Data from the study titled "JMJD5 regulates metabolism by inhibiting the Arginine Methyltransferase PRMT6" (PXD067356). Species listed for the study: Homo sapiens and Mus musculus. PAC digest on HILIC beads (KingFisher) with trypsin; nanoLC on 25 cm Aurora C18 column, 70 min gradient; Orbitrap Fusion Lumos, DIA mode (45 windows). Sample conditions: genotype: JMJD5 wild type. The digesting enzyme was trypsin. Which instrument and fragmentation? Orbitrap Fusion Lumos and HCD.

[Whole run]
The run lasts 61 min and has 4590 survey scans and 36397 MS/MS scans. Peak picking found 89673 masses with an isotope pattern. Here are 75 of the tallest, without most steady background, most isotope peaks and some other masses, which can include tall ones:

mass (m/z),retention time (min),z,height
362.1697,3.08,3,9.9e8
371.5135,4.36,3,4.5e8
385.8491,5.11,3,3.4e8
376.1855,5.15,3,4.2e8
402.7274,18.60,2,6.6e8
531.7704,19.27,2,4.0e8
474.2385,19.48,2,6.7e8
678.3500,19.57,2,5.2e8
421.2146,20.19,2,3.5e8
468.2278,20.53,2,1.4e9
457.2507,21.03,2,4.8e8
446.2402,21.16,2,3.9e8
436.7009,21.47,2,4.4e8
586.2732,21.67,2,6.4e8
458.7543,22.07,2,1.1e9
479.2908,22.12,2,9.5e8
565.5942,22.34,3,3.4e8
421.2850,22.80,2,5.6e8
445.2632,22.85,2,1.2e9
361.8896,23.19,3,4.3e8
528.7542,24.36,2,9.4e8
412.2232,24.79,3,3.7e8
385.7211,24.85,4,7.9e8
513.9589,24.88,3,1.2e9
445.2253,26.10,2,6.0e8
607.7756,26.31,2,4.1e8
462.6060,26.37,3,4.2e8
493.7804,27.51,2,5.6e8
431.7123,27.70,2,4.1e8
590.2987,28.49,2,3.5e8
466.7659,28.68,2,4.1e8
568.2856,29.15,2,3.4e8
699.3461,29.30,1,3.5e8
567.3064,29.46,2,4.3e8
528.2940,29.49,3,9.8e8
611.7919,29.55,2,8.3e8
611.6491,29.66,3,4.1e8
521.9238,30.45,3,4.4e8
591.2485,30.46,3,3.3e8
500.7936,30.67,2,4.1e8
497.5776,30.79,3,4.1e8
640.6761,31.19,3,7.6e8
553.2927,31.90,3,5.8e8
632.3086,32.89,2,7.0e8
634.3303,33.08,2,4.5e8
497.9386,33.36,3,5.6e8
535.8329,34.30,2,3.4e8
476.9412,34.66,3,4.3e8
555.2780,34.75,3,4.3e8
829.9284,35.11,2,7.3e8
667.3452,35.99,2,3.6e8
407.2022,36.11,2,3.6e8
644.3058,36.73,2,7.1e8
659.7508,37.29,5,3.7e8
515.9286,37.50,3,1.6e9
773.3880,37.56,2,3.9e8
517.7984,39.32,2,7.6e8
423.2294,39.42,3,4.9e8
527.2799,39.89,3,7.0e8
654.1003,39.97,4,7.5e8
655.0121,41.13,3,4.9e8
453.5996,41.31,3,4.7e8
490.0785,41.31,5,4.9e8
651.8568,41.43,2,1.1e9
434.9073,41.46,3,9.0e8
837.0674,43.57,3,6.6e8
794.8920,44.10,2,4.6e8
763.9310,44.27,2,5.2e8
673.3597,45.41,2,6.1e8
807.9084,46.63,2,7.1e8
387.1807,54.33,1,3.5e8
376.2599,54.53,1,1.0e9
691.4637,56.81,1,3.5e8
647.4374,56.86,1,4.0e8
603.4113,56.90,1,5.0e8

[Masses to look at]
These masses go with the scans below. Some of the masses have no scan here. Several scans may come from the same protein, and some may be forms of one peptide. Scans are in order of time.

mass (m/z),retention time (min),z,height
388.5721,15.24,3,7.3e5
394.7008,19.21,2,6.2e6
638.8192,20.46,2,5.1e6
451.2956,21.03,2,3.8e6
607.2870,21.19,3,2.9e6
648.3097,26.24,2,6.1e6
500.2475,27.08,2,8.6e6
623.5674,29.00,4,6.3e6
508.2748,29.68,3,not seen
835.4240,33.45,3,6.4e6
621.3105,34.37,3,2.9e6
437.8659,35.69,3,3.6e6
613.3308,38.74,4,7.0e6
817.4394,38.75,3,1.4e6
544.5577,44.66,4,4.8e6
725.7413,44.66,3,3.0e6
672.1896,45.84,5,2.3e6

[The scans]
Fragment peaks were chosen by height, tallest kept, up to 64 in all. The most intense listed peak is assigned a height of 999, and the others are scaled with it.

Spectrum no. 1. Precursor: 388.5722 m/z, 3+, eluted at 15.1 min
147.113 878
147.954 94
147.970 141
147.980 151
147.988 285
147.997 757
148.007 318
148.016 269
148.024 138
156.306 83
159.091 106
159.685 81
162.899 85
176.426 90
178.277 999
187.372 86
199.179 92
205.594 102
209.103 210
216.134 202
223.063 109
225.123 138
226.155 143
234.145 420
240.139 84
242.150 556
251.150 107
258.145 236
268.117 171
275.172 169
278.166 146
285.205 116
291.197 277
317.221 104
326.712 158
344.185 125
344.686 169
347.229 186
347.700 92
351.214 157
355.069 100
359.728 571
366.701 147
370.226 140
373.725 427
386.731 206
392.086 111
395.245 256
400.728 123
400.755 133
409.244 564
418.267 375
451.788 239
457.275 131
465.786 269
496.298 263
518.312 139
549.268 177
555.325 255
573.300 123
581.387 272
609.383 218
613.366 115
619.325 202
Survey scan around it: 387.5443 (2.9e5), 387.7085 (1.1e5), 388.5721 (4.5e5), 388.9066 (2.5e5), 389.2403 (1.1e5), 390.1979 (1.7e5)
Candidate: RKPNLHALSK
P(correct): 99%
Next best: none in contention
Source protein: Spindle and centriole-associated protein 1 (SPICE1, Q8N0Z3)
Labelled peaks: 147.11 -> y1, 216.13 -> y2-H2O, 234.15 -> y2, 240.14 -> b4-NH3^2+, 278.17 -> y5^2+, 285.21 -> b2, 347.23 -> y3, 373.73 -> b6^2+, 400.73 -> b7-NH3^2+, 409.24 -> b7^2+, 418.27 -> y4, 457.28 -> b8-NH3^2+, 465.79 -> b8^2+, 496.30 -> b4, 555.33 -> y5, 581.39 -> a5, 609.38 -> b5

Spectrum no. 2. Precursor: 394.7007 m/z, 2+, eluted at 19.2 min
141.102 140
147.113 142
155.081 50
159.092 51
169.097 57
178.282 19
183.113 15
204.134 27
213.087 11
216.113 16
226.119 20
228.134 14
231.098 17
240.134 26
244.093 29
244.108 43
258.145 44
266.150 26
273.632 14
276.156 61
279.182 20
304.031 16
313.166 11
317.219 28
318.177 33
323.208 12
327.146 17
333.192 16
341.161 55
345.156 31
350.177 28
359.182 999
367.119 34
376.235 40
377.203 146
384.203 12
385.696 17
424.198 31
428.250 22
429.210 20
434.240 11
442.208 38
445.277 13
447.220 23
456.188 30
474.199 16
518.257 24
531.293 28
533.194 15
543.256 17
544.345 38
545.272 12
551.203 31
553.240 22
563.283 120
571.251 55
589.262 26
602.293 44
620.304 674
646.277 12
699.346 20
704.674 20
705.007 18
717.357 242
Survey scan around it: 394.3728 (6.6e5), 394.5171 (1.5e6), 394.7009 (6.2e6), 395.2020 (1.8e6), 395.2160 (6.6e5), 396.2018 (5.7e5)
Candidate: APGWTEK
P(correct): 99%
Next best: none in contention
Source protein: Ubiquitin carboxyl-terminal hydrolase 54 (USP54, Q70EL1)
Labelled peaks: 141.10 -> a2, 147.11 -> y1, 155.08 -> int(PG), 159.09 -> Imm-W, 169.10 -> b2, 213.09 -> int(TE-H2O), 216.11 -> int(GW-CO), 226.12 -> b3, 231.10 -> int(TE), 244.11 -> int(GW), 258.15 -> y2-H2O, 273.63 -> y4-NH3^2+, 276.16 -> y2, 327.15 -> int(GWT-H2O), 341.16 -> int(PGW), 345.16 -> int(GWT), 350.18 -> y6-H2O^2+, 359.18 -> y6^2+, 377.20 -> y3, 385.70 -> p-H2O^2+, 442.21 -> int(PGWT), 474.20 -> int(GWTE), 545.27 -> y4-H2O, 563.28 -> y4, 571.25 -> int(PGWTE), 602.29 -> y5-H2O, 620.30 -> y5, 699.35 -> y6-H2O, 717.36 -> y6

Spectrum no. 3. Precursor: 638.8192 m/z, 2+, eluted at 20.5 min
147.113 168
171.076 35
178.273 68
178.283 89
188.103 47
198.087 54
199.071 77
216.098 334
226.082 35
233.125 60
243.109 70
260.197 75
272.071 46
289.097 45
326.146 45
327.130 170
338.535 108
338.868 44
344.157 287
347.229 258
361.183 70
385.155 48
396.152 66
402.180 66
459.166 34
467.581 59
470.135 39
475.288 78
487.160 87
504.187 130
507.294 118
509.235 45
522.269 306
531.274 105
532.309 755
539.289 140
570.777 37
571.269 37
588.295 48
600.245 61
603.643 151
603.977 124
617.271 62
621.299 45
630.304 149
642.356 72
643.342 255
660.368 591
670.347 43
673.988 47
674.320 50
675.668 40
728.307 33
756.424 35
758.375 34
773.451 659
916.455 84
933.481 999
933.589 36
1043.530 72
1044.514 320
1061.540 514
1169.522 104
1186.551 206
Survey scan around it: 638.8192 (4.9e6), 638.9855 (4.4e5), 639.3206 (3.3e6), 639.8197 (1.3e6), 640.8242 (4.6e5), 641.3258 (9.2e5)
Candidate: TNQC[+57.0215]LQGQSLK
P(correct): 99%
Next best: none in contention
Source protein: Ubiquitin carboxyl-terminal hydrolase 54 (USP54, Q70EL1)
Labelled peaks: 147.11 -> y1, 188.10 -> a2, 198.09 -> b2-H2O, 199.07 -> b2-NH3, 216.10 -> b2, 243.11 -> int(NQ), 260.20 -> y2, 289.10 -> int(QC[+57.0215]), 326.15 -> b3-H2O, 327.13 -> b3-NH3, 344.16 -> b3, 347.23 -> y3, 402.18 -> int(QC[+57.0215]L), 475.29 -> y4, 487.16 -> b4-NH3, 504.19 -> b4, 522.27 -> y9-H2O^2+, 531.27 -> y9^2+, 532.31 -> y5, 588.30 -> y10^2+, 600.25 -> b5-NH3, 617.27 -> b5, 630.30 -> p-NH3^2+, 642.36 -> y6-H2O, 643.34 -> y6-NH3, 660.37 -> y6, 728.31 -> b6-NH3, 756.42 -> y7-NH3, 773.45 -> y7, 916.46 -> y8-NH3, 933.48 -> y8, 1043.53 -> y9-H2O, 1044.51 -> y9-NH3, 1061.54 -> y9

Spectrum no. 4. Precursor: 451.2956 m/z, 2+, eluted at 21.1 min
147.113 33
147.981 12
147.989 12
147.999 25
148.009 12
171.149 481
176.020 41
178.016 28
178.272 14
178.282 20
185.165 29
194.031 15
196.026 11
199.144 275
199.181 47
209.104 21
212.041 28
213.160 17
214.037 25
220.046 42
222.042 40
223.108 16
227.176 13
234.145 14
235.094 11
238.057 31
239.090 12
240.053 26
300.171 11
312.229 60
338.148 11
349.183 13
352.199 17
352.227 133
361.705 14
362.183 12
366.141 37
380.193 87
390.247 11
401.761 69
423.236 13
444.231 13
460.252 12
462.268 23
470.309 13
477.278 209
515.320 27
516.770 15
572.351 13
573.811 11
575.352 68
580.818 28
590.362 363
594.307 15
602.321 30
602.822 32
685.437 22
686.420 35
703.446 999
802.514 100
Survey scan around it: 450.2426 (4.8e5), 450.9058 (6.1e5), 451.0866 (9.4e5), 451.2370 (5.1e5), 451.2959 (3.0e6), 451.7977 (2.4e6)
Candidate: VVLISRSK
P(correct): 99%
Next best: none in contention
Source protein: Very-long-chain 3-oxoacyl-CoA reductase (HSD17B12, Q53GQ0)
Labelled peaks: 147.11 -> y1, 171.15 -> a2, 185.17 -> int(VL-CO), 199.14 -> b2, 199.18 -> int(LI-CO), 213.16 -> int(VL), 227.18 -> int(LI), 234.15 -> y2, 312.23 -> b3, 352.23 -> y6^2+, 390.25 -> y3, 401.76 -> y7^2+, 460.25 -> y4-NH3, 470.31 -> int(LISR), 477.28 -> y4, 572.35 -> y5-H2O, 590.36 -> y5, 685.44 -> y6-H2O, 686.42 -> y6-NH3, 703.45 -> y6, 802.51 -> y7

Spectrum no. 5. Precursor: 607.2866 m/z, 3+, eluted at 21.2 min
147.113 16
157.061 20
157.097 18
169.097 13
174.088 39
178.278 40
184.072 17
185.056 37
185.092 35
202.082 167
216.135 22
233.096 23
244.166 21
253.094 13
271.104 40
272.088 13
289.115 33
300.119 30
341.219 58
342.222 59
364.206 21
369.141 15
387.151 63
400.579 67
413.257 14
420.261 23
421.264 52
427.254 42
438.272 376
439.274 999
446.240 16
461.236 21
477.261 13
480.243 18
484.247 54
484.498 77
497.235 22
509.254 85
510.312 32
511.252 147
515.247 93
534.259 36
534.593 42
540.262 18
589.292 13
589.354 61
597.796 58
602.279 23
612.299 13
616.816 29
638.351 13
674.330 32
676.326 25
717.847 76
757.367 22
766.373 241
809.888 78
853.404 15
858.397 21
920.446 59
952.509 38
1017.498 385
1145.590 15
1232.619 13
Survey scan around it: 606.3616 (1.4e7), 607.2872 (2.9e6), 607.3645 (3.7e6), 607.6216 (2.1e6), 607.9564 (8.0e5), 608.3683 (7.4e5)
Candidate: NSSPSDSKPPFSQGQEK
P(correct): 99%
Next best: none in contention
Source protein: Ubiquitin carboxyl-terminal hydrolase 54 (USP54, Q70EL1)
Labelled peaks: 147.11 -> y1, 174.09 -> a2, 184.07 -> b2-H2O, 185.06 -> b2-NH3, 202.08 -> b2, 271.10 -> b3-H2O, 272.09 -> b3-NH3, 289.12 -> b3, 300.12 -> int(PSD), 369.14 -> b4-NH3, 387.15 -> int(SPSD), 461.24 -> y4, 509.25 -> y9^2+, 511.25 -> y14^3+, 515.25 -> int(PSDSK), 540.26 -> y15^3+, 589.29 -> y5, 612.30 -> int(PSDSKP), 616.82 -> y11^2+, 674.33 -> y12^2+, 676.33 -> y6, 717.85 -> y13^2+, 757.37 -> y14-H2O^2+, 766.37 -> y14^2+, 809.89 -> y15^2+, 853.40 -> y16^2+, 920.45 -> y8, 1017.50 -> y9, 1145.59 -> y10, 1232.62 -> y11

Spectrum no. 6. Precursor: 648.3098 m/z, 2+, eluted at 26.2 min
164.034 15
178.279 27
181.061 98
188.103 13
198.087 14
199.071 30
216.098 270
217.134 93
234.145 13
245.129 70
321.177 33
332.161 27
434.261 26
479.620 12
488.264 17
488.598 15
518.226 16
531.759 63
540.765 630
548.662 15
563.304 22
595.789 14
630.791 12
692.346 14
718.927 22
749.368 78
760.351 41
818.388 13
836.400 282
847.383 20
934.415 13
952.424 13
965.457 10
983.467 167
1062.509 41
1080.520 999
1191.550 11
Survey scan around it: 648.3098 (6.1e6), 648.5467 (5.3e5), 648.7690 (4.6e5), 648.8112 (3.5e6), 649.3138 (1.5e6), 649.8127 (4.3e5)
Candidate: SQPFSGEEISSK
P(correct): 99%
Next best: none in contention
Source protein: Ubiquitin carboxyl-terminal hydrolase 54 (USP54, Q70EL1)
Labelled peaks: 188.10 -> a2, 198.09 -> b2-H2O, 199.07 -> b2-NH3, 216.10 -> b2, 217.13 -> int(PF-CO), 234.15 -> y2, 245.13 -> int(PF), 321.18 -> y3, 332.16 -> int(PFS), 434.26 -> y4, 518.23 -> int(PFSGE), 531.76 -> y10-H2O^2+, 540.77 -> y10^2+, 563.30 -> y5, 595.79 -> y11-H2O^2+, 692.35 -> y6, 749.37 -> y7, 818.39 -> y8-H2O, 836.40 -> y8, 965.46 -> y9-H2O, 983.47 -> y9, 1062.51 -> y10-H2O, 1080.52 -> y10, 1191.55 -> y11-NH3

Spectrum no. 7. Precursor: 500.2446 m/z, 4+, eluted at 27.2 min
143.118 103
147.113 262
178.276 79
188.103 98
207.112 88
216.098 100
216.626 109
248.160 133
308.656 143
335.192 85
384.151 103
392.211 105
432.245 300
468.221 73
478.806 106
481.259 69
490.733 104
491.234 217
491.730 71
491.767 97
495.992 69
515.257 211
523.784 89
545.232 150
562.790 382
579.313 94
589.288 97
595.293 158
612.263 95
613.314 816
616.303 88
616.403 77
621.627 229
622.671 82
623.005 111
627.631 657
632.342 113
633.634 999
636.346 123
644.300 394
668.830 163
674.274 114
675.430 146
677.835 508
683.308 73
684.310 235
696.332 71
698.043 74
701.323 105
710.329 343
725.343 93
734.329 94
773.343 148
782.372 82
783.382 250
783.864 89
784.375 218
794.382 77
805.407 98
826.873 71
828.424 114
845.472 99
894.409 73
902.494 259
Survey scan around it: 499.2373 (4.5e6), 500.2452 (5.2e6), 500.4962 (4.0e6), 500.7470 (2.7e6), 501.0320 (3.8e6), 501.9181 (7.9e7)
Candidate: VDRGSEETYRPEFPSTK
P(correct): 99%
Next best: none in contention
Source protein: Ubiquitin carboxyl-terminal hydrolase 54 (USP54, Q70EL1)
Labelled peaks: 147.11 -> y1, 216.63 -> y4^2+, 248.16 -> y2, 335.19 -> y3, 432.25 -> y4, 481.26 -> y8^2+, 495.99 -> p-NH3^4+, 515.26 -> b5, 562.79 -> y9^2+, 579.31 -> y5, 595.29 -> y15^3+, 613.31 -> y10^2+, 616.30 -> a6, 633.63 -> y16^3+, 644.30 -> b6, 668.83 -> y11-H2O^2+, 677.84 -> y11^2+, 701.32 -> b12-H2O^2+, 710.33 -> b12^2+, 773.34 -> b7, 783.86 -> b13^2+, 805.41 -> y7

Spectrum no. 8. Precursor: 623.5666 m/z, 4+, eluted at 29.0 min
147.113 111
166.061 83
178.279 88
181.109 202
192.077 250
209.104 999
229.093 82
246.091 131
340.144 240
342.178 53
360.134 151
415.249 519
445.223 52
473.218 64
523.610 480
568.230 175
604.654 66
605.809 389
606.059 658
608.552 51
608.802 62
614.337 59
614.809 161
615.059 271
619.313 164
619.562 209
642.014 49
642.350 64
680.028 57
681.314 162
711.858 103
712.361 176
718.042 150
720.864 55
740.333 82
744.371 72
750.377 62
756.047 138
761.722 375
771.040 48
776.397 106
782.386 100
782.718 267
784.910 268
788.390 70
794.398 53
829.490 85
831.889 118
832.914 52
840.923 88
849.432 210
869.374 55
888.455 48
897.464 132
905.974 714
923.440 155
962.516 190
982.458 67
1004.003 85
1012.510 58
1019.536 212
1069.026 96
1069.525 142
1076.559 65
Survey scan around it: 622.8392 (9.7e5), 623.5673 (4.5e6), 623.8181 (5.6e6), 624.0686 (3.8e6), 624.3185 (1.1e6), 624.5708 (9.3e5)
Candidate: AHMNNIIEPRGEQGDGLRELNK
P(correct): 90%
Next best: none in contention
Source protein: Spindle and centriole-associated protein 1 (SPICE1, Q8N0Z3)
Labelled peaks: 147.11 -> y1, 181.11 -> a2, 209.10 -> b2, 229.09 -> int(NN), 246.09 -> int(MN), 340.14 -> b3, 342.18 -> int(NNI), 360.13 -> int(MNN), 415.25 -> y7^2+, 473.22 -> int(MNNI), 523.61 -> y14^3+, 568.23 -> b5, 605.81 -> y21^4+, 606.06 -> y21^4+ isotope, 608.80 -> b11-NH3^2+, 619.31 -> p-NH3^4+, 619.56 -> p-NH3^4+ isotope, 642.01 -> y17^3+, 642.35 -> y17^3+ isotope, 680.03 -> y18^3+, 681.31 -> b6, 718.04 -> y19^3+, 744.37 -> b20^3+, 761.72 -> y20^3+, 782.39 -> b21^3+, 782.72 -> b21^3+ isotope, 784.91 -> y14^2+, 794.40 -> b7, 829.49 -> y7, 831.89 -> b15^2+, 840.92 -> y15-NH3^2+, 849.43 -> y15^2+, 897.46 -> y16-NH3^2+, 905.97 -> y16^2+, 923.44 -> b8, 962.52 -> y17^2+, 1019.54 -> y18^2+, 1076.56 -> y19^2+

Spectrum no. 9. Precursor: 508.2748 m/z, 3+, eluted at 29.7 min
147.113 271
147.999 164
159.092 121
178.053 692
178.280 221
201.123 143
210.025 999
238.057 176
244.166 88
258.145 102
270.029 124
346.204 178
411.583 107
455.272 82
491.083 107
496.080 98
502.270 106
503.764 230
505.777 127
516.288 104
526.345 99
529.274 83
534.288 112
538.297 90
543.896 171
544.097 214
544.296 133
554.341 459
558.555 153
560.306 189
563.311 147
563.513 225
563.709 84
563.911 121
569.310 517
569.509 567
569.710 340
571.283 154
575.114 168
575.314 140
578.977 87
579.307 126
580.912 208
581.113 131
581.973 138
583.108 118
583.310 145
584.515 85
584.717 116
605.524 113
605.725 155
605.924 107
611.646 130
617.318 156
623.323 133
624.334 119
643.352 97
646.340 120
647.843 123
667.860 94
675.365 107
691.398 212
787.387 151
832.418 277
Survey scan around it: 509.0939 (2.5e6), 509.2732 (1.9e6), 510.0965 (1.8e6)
Candidate: NRALVHWELQEK
P(correct): 99%
Next best: none in contention
Source protein: Spindle and centriole-associated protein 1 (SPICE1, Q8N0Z3)
Labelled peaks: 147.11 -> y1, 159.09 -> Imm-W, 258.15 -> y2-H2O, 346.20 -> b6^2+, 455.27 -> b4, 502.27 -> p-H2O^3+, 503.76 -> b8^2+, 526.35 -> a5, 554.34 -> b5, 560.31 -> b9^2+, 624.33 -> b10^2+, 646.34 -> y5, 691.40 -> b6, 832.42 -> y6

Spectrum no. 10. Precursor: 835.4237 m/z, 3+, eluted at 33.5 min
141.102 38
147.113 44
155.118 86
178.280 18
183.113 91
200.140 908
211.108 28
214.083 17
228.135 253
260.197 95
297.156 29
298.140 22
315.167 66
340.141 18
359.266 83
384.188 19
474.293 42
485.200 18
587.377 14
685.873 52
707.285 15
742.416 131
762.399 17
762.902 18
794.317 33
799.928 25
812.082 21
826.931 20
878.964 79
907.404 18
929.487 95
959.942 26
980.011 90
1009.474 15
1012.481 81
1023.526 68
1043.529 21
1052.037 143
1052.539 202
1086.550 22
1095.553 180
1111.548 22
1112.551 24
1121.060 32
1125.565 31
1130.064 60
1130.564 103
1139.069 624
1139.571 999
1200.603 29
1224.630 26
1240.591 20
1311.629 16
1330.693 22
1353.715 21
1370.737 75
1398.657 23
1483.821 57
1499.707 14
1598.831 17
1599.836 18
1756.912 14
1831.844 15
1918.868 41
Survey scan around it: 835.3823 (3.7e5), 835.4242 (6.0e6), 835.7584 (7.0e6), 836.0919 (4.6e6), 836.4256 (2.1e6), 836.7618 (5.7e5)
Candidate: NISSGSTTSADLPNRTNSNLDVLK
P(correct): 99%
Next best: none in contention
Source protein: Spindle and centriole-associated protein 1 (SPICE1, Q8N0Z3)
Labelled peaks: 147.11 -> y1, 200.14 -> a2, 211.11 -> b2-NH3, 228.14 -> b2, 260.20 -> y2, 297.16 -> b3-H2O, 298.14 -> b3-NH3, 315.17 -> b3, 359.27 -> y3, 384.19 -> b4-H2O, 474.29 -> y4, 587.38 -> y5, 685.87 -> y12^2+, 742.42 -> y13^2+, 799.93 -> y14^2+, 826.93 -> y15-NH3^2+, 878.96 -> y16^2+, 929.49 -> y17^2+, 980.01 -> y18^2+, 1023.53 -> y19^2+, 1043.53 -> y20-NH3^2+, 1052.04 -> y20^2+, 1052.54 -> y20^2+ isotope, 1086.55 -> y21-H2O^2+, 1095.55 -> y21^2+, 1130.06 -> y22-H2O^2+, 1130.56 -> y22-NH3^2+, 1139.07 -> y22^2+, 1139.57 -> y22^2+ isotope, 1353.72 -> y12-NH3, 1370.74 -> y12, 1483.82 -> y13, 1756.91 -> y16

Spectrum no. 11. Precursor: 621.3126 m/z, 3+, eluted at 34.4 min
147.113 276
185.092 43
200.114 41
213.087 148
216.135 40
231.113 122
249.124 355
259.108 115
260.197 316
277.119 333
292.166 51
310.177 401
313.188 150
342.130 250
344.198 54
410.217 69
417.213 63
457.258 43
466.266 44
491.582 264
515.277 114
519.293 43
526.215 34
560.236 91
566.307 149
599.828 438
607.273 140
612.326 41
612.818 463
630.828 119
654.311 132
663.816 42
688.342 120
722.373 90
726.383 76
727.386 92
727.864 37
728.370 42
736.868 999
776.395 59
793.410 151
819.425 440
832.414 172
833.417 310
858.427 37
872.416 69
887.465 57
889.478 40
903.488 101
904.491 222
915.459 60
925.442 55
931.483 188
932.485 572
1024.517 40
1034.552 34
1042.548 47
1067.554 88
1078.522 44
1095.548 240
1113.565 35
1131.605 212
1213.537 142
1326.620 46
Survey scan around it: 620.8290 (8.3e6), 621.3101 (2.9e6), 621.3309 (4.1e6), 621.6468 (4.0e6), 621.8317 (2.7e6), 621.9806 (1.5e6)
Candidate: EFIPDEPSKPPSYDIK
P(correct): 99%
Next best: none in contention
Source protein: Ubiquitin carboxyl-terminal hydrolase 54 (USP54, Q70EL1)
Labelled peaks: 147.11 -> y1, 185.09 -> int(PS), 213.09 -> int(PD), 216.14 -> int(SK), 249.12 -> a2, 259.11 -> b2-H2O, 260.20 -> y2, 277.12 -> b2, 313.19 -> int(PSK), 342.13 -> int(PDE), 410.22 -> y7^2+, 491.58 -> y13^3+, 526.22 -> int(PDEPS), 560.24 -> int(PPSYD), 566.31 -> y10^2+, 630.83 -> y11^2+, 654.31 -> b12-NH3^2+, 688.34 -> y12^2+, 722.37 -> y6, 727.86 -> y13-H2O^2+, 728.37 -> y13-H2O^2+ isotope, 736.87 -> y13^2+, 793.41 -> y14^2+, 819.43 -> y7, 1034.55 -> y9, 1131.61 -> y10

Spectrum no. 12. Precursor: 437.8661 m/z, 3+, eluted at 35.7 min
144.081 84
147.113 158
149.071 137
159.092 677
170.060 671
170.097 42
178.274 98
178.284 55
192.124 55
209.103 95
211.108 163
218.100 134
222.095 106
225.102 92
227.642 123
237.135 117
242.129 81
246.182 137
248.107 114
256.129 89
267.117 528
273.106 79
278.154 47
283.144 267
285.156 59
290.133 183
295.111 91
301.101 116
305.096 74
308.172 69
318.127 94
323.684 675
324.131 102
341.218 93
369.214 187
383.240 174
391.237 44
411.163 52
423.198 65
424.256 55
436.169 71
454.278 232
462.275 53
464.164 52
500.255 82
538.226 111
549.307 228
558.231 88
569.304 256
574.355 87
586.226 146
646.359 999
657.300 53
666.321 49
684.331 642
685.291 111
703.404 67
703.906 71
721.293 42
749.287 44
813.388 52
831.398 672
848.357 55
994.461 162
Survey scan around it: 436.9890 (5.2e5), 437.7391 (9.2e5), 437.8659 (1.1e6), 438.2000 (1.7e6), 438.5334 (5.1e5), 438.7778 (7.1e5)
Candidate: WMYFDDAHVK
P(correct): 99%
Next best: none in contention
Source protein: Ubiquitin carboxyl-terminal hydrolase 54 (USP54, Q70EL1)
Labelled peaks: 147.11 -> y1, 159.09 -> Imm-W, 192.12 -> y3^2+, 227.64 -> y4^2+, 246.18 -> y2, 285.16 -> y5^2+, 290.13 -> a2, 308.17 -> int(AHV), 318.13 -> b2, 324.13 -> int(DAH), 383.24 -> y3, 423.20 -> int(DAHV), 454.28 -> y4, 569.30 -> y5, 666.32 -> y6-H2O, 684.33 -> y6, 813.39 -> y7-H2O, 831.40 -> y7, 994.46 -> y8

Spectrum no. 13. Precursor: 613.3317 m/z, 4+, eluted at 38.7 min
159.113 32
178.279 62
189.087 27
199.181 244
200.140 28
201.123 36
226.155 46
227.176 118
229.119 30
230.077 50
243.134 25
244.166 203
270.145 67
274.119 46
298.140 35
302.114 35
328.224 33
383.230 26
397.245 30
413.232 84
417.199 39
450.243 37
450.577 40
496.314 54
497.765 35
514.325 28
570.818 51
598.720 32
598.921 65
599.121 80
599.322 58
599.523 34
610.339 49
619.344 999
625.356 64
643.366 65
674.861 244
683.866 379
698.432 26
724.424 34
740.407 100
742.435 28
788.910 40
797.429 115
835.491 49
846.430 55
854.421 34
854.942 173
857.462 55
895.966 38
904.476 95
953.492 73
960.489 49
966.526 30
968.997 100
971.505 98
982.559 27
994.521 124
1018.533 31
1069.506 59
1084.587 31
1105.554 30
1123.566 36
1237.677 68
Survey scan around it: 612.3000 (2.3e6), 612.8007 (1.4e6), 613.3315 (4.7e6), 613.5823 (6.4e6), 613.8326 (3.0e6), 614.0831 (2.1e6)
Candidate: LLTSVEVDNIEPSAFHRQGLPK
P(correct): 99%
Next best: none in contention
Source protein: Ubiquitin carboxyl-terminal hydrolase 54 (USP54, Q70EL1)
Labelled peaks: 189.09 -> int(TS), 199.18 -> a2, 201.12 -> int(VE-CO), 226.16 -> y2-H2O, 227.18 -> b2, 229.12 -> int(VE), 230.08 -> int(DN), 243.13 -> int(IE), 244.17 -> y2, 328.22 -> b3, 397.25 -> b4-H2O, 413.23 -> y11^3+, 417.20 -> int(TSVE), 496.31 -> b5-H2O, 514.33 -> b5, 570.82 -> y10^2+, 610.34 -> y11-H2O^2+, 619.34 -> y11^2+, 625.36 -> b6-H2O, 643.37 -> b6, 674.86 -> y12-H2O^2+, 683.87 -> y12^2+, 698.43 -> y6, 724.42 -> b7-H2O, 740.41 -> y13^2+, 742.44 -> b7, 788.91 -> y14-NH3^2+, 797.43 -> y14^2+, 835.49 -> y7, 846.43 -> y15-NH3^2+, 854.94 -> y15^2+, 857.46 -> b8, 895.97 -> y16-NH3^2+, 904.48 -> y16^2+, 953.49 -> b9-H2O, 960.49 -> y17-NH3^2+, 969.00 -> y17^2+, 971.51 -> b9, 982.56 -> y8, 1018.53 -> y18^2+, 1084.59 -> b10, 1237.68 -> y11

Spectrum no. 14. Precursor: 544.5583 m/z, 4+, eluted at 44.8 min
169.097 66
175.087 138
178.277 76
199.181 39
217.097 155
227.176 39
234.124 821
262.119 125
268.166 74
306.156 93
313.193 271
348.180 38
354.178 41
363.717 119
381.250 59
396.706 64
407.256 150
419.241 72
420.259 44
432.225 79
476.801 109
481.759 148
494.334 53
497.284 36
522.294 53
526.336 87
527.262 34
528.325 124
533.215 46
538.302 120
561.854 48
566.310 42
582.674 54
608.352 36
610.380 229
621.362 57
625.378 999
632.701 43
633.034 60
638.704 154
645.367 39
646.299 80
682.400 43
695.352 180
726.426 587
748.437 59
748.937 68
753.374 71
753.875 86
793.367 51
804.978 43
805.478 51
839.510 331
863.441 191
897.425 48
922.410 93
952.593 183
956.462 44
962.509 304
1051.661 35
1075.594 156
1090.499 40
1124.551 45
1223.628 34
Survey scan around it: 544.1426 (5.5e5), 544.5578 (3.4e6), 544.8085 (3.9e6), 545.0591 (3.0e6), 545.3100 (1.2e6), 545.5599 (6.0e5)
Candidate: NFPAHIFEPAVLLTPPRQK
P(correct): 99%
Next best: none in contention
Source protein: Spindle and centriole-associated protein 1 (SPICE1, Q8N0Z3)
Labelled peaks: 169.10 -> int(PA), 199.18 -> int(LL-CO), 227.18 -> int(LL), 234.12 -> a2, 262.12 -> b2, 268.17 -> int(PAV), 306.16 -> int(PAH), 313.19 -> y5^2+, 363.72 -> y6^2+, 381.25 -> int(PAVL), 407.26 -> y11^3+, 419.24 -> int(PAHI), 420.26 -> y7^2+, 476.80 -> y8^2+, 494.33 -> int(PAVLL), 526.34 -> y9^2+, 527.26 -> b9^2+, 528.33 -> y4, 561.85 -> y10^2+, 566.31 -> int(PAHIF), 582.67 -> y15^3+, 608.35 -> y5-NH3, 610.38 -> y11^2+, 625.38 -> y5, 638.70 -> y17^3+, 695.35 -> int(PAHIFE), 726.43 -> y6, 748.44 -> y13^2+, 748.94 -> y13^2+ isotope, 804.98 -> y14^2+, 805.48 -> y14^2+ isotope, 839.51 -> y7, 952.59 -> y8, 956.46 -> b8, 1051.66 -> y9, 1124.55 -> b10, 1223.63 -> b11

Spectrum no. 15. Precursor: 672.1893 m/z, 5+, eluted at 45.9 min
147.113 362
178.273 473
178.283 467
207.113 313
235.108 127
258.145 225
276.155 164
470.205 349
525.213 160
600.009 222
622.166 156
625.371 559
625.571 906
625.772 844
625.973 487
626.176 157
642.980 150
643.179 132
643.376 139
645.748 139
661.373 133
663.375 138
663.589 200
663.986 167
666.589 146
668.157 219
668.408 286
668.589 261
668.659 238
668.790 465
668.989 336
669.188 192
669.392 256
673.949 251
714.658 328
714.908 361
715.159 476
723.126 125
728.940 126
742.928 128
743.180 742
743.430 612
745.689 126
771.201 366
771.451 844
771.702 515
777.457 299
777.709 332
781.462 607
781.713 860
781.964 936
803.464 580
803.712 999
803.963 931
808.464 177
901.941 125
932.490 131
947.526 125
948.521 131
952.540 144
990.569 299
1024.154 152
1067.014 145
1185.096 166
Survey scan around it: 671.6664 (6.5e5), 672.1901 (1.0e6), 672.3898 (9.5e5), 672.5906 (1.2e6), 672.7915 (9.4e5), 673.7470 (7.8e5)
Candidate: FSPLQDVLRRTVQTRPAPRLPPTVEIIEK
P(correct): 60%
Next best: another sequence or form, 40%
Source protein: Spindle and centriole-associated protein 1 (SPICE1, Q8N0Z3), if the peptide is right
Labelled peaks: 147.11 -> y1, 207.11 -> a2, 235.11 -> b2, 258.15 -> y2-H2O, 276.16 -> y2, 600.01 -> b15^3+, 625.37 -> y27^5+, 625.57 -> y27^5+ isotope, 625.77 -> y27^5+ 2nd isotope, 625.97 -> y27^5+ 3rd isotope, 668.59 -> p-H2O^5+, 668.79 -> p-NH3^5+, 668.99 -> p-NH3^5+ isotope, 669.19 -> p-NH3^5+ 2nd isotope, 669.39 -> p-NH3^5+ 3rd isotope, 771.45 -> y14-H2O^2+, 952.54 -> b25^3+

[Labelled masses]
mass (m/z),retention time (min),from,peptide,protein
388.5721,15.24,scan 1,RKPNLHALSK,SPICE1
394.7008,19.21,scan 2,APGWTEK,USP54
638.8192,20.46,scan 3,TNQC[+57.0215]LQGQSLK,USP54
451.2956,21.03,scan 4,VVLISRSK,HSD17B12
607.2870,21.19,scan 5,NSSPSDSKPPFSQGQEK,USP54
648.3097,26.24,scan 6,SQPFSGEEISSK,USP54
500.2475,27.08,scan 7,VDRGSEETYRPEFPSTK,USP54
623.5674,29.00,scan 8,AHMNNIIEPRGEQGDGLRELNK,SPICE1
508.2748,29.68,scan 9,NRALVHWELQEK,SPICE1
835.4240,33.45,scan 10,NISSGSTTSADLPNRTNSNLDVLK,SPICE1
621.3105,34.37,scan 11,EFIPDEPSKPPSYDIK,USP54
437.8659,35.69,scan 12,WMYFDDAHVK,USP54
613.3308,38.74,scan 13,LLTSVEVDNIEPSAFHRQGLPK,USP54
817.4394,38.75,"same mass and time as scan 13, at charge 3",LLTSVEVDNIEPSAFHRQGLPK,USP54
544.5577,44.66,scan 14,NFPAHIFEPAVLLTPPRQK,SPICE1
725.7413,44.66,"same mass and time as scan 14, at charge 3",NFPAHIFEPAVLLTPPRQK,SPICE1
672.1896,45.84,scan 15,FSPLQDVLRRTVQTRPAPRLPPTVEIIEK (uncertain),"SPICE1, if the peptide is right"

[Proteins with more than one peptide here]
- Scans 1, 8, 9, 10 and 14: 5 peptides of Spindle and centriole-associated protein 1 (SPICE1, Q8N0Z3). These scans cover residues 60-71, 299-308, 312-335, 524-542 and 684-705 of its 855 residues. Scan 15 may belong here too.
- Scans 2, 3, 5, 6, 7, 11, 12 and 13: 8 peptides of Ubiquitin carboxyl-terminal hydrolase 54 (USP54, Q70EL1). These scans cover residues 315-324, 612-627, 727-738, 955-983, 1093-1103, 1110-1126 and 1162-1178 of its 1684 residues.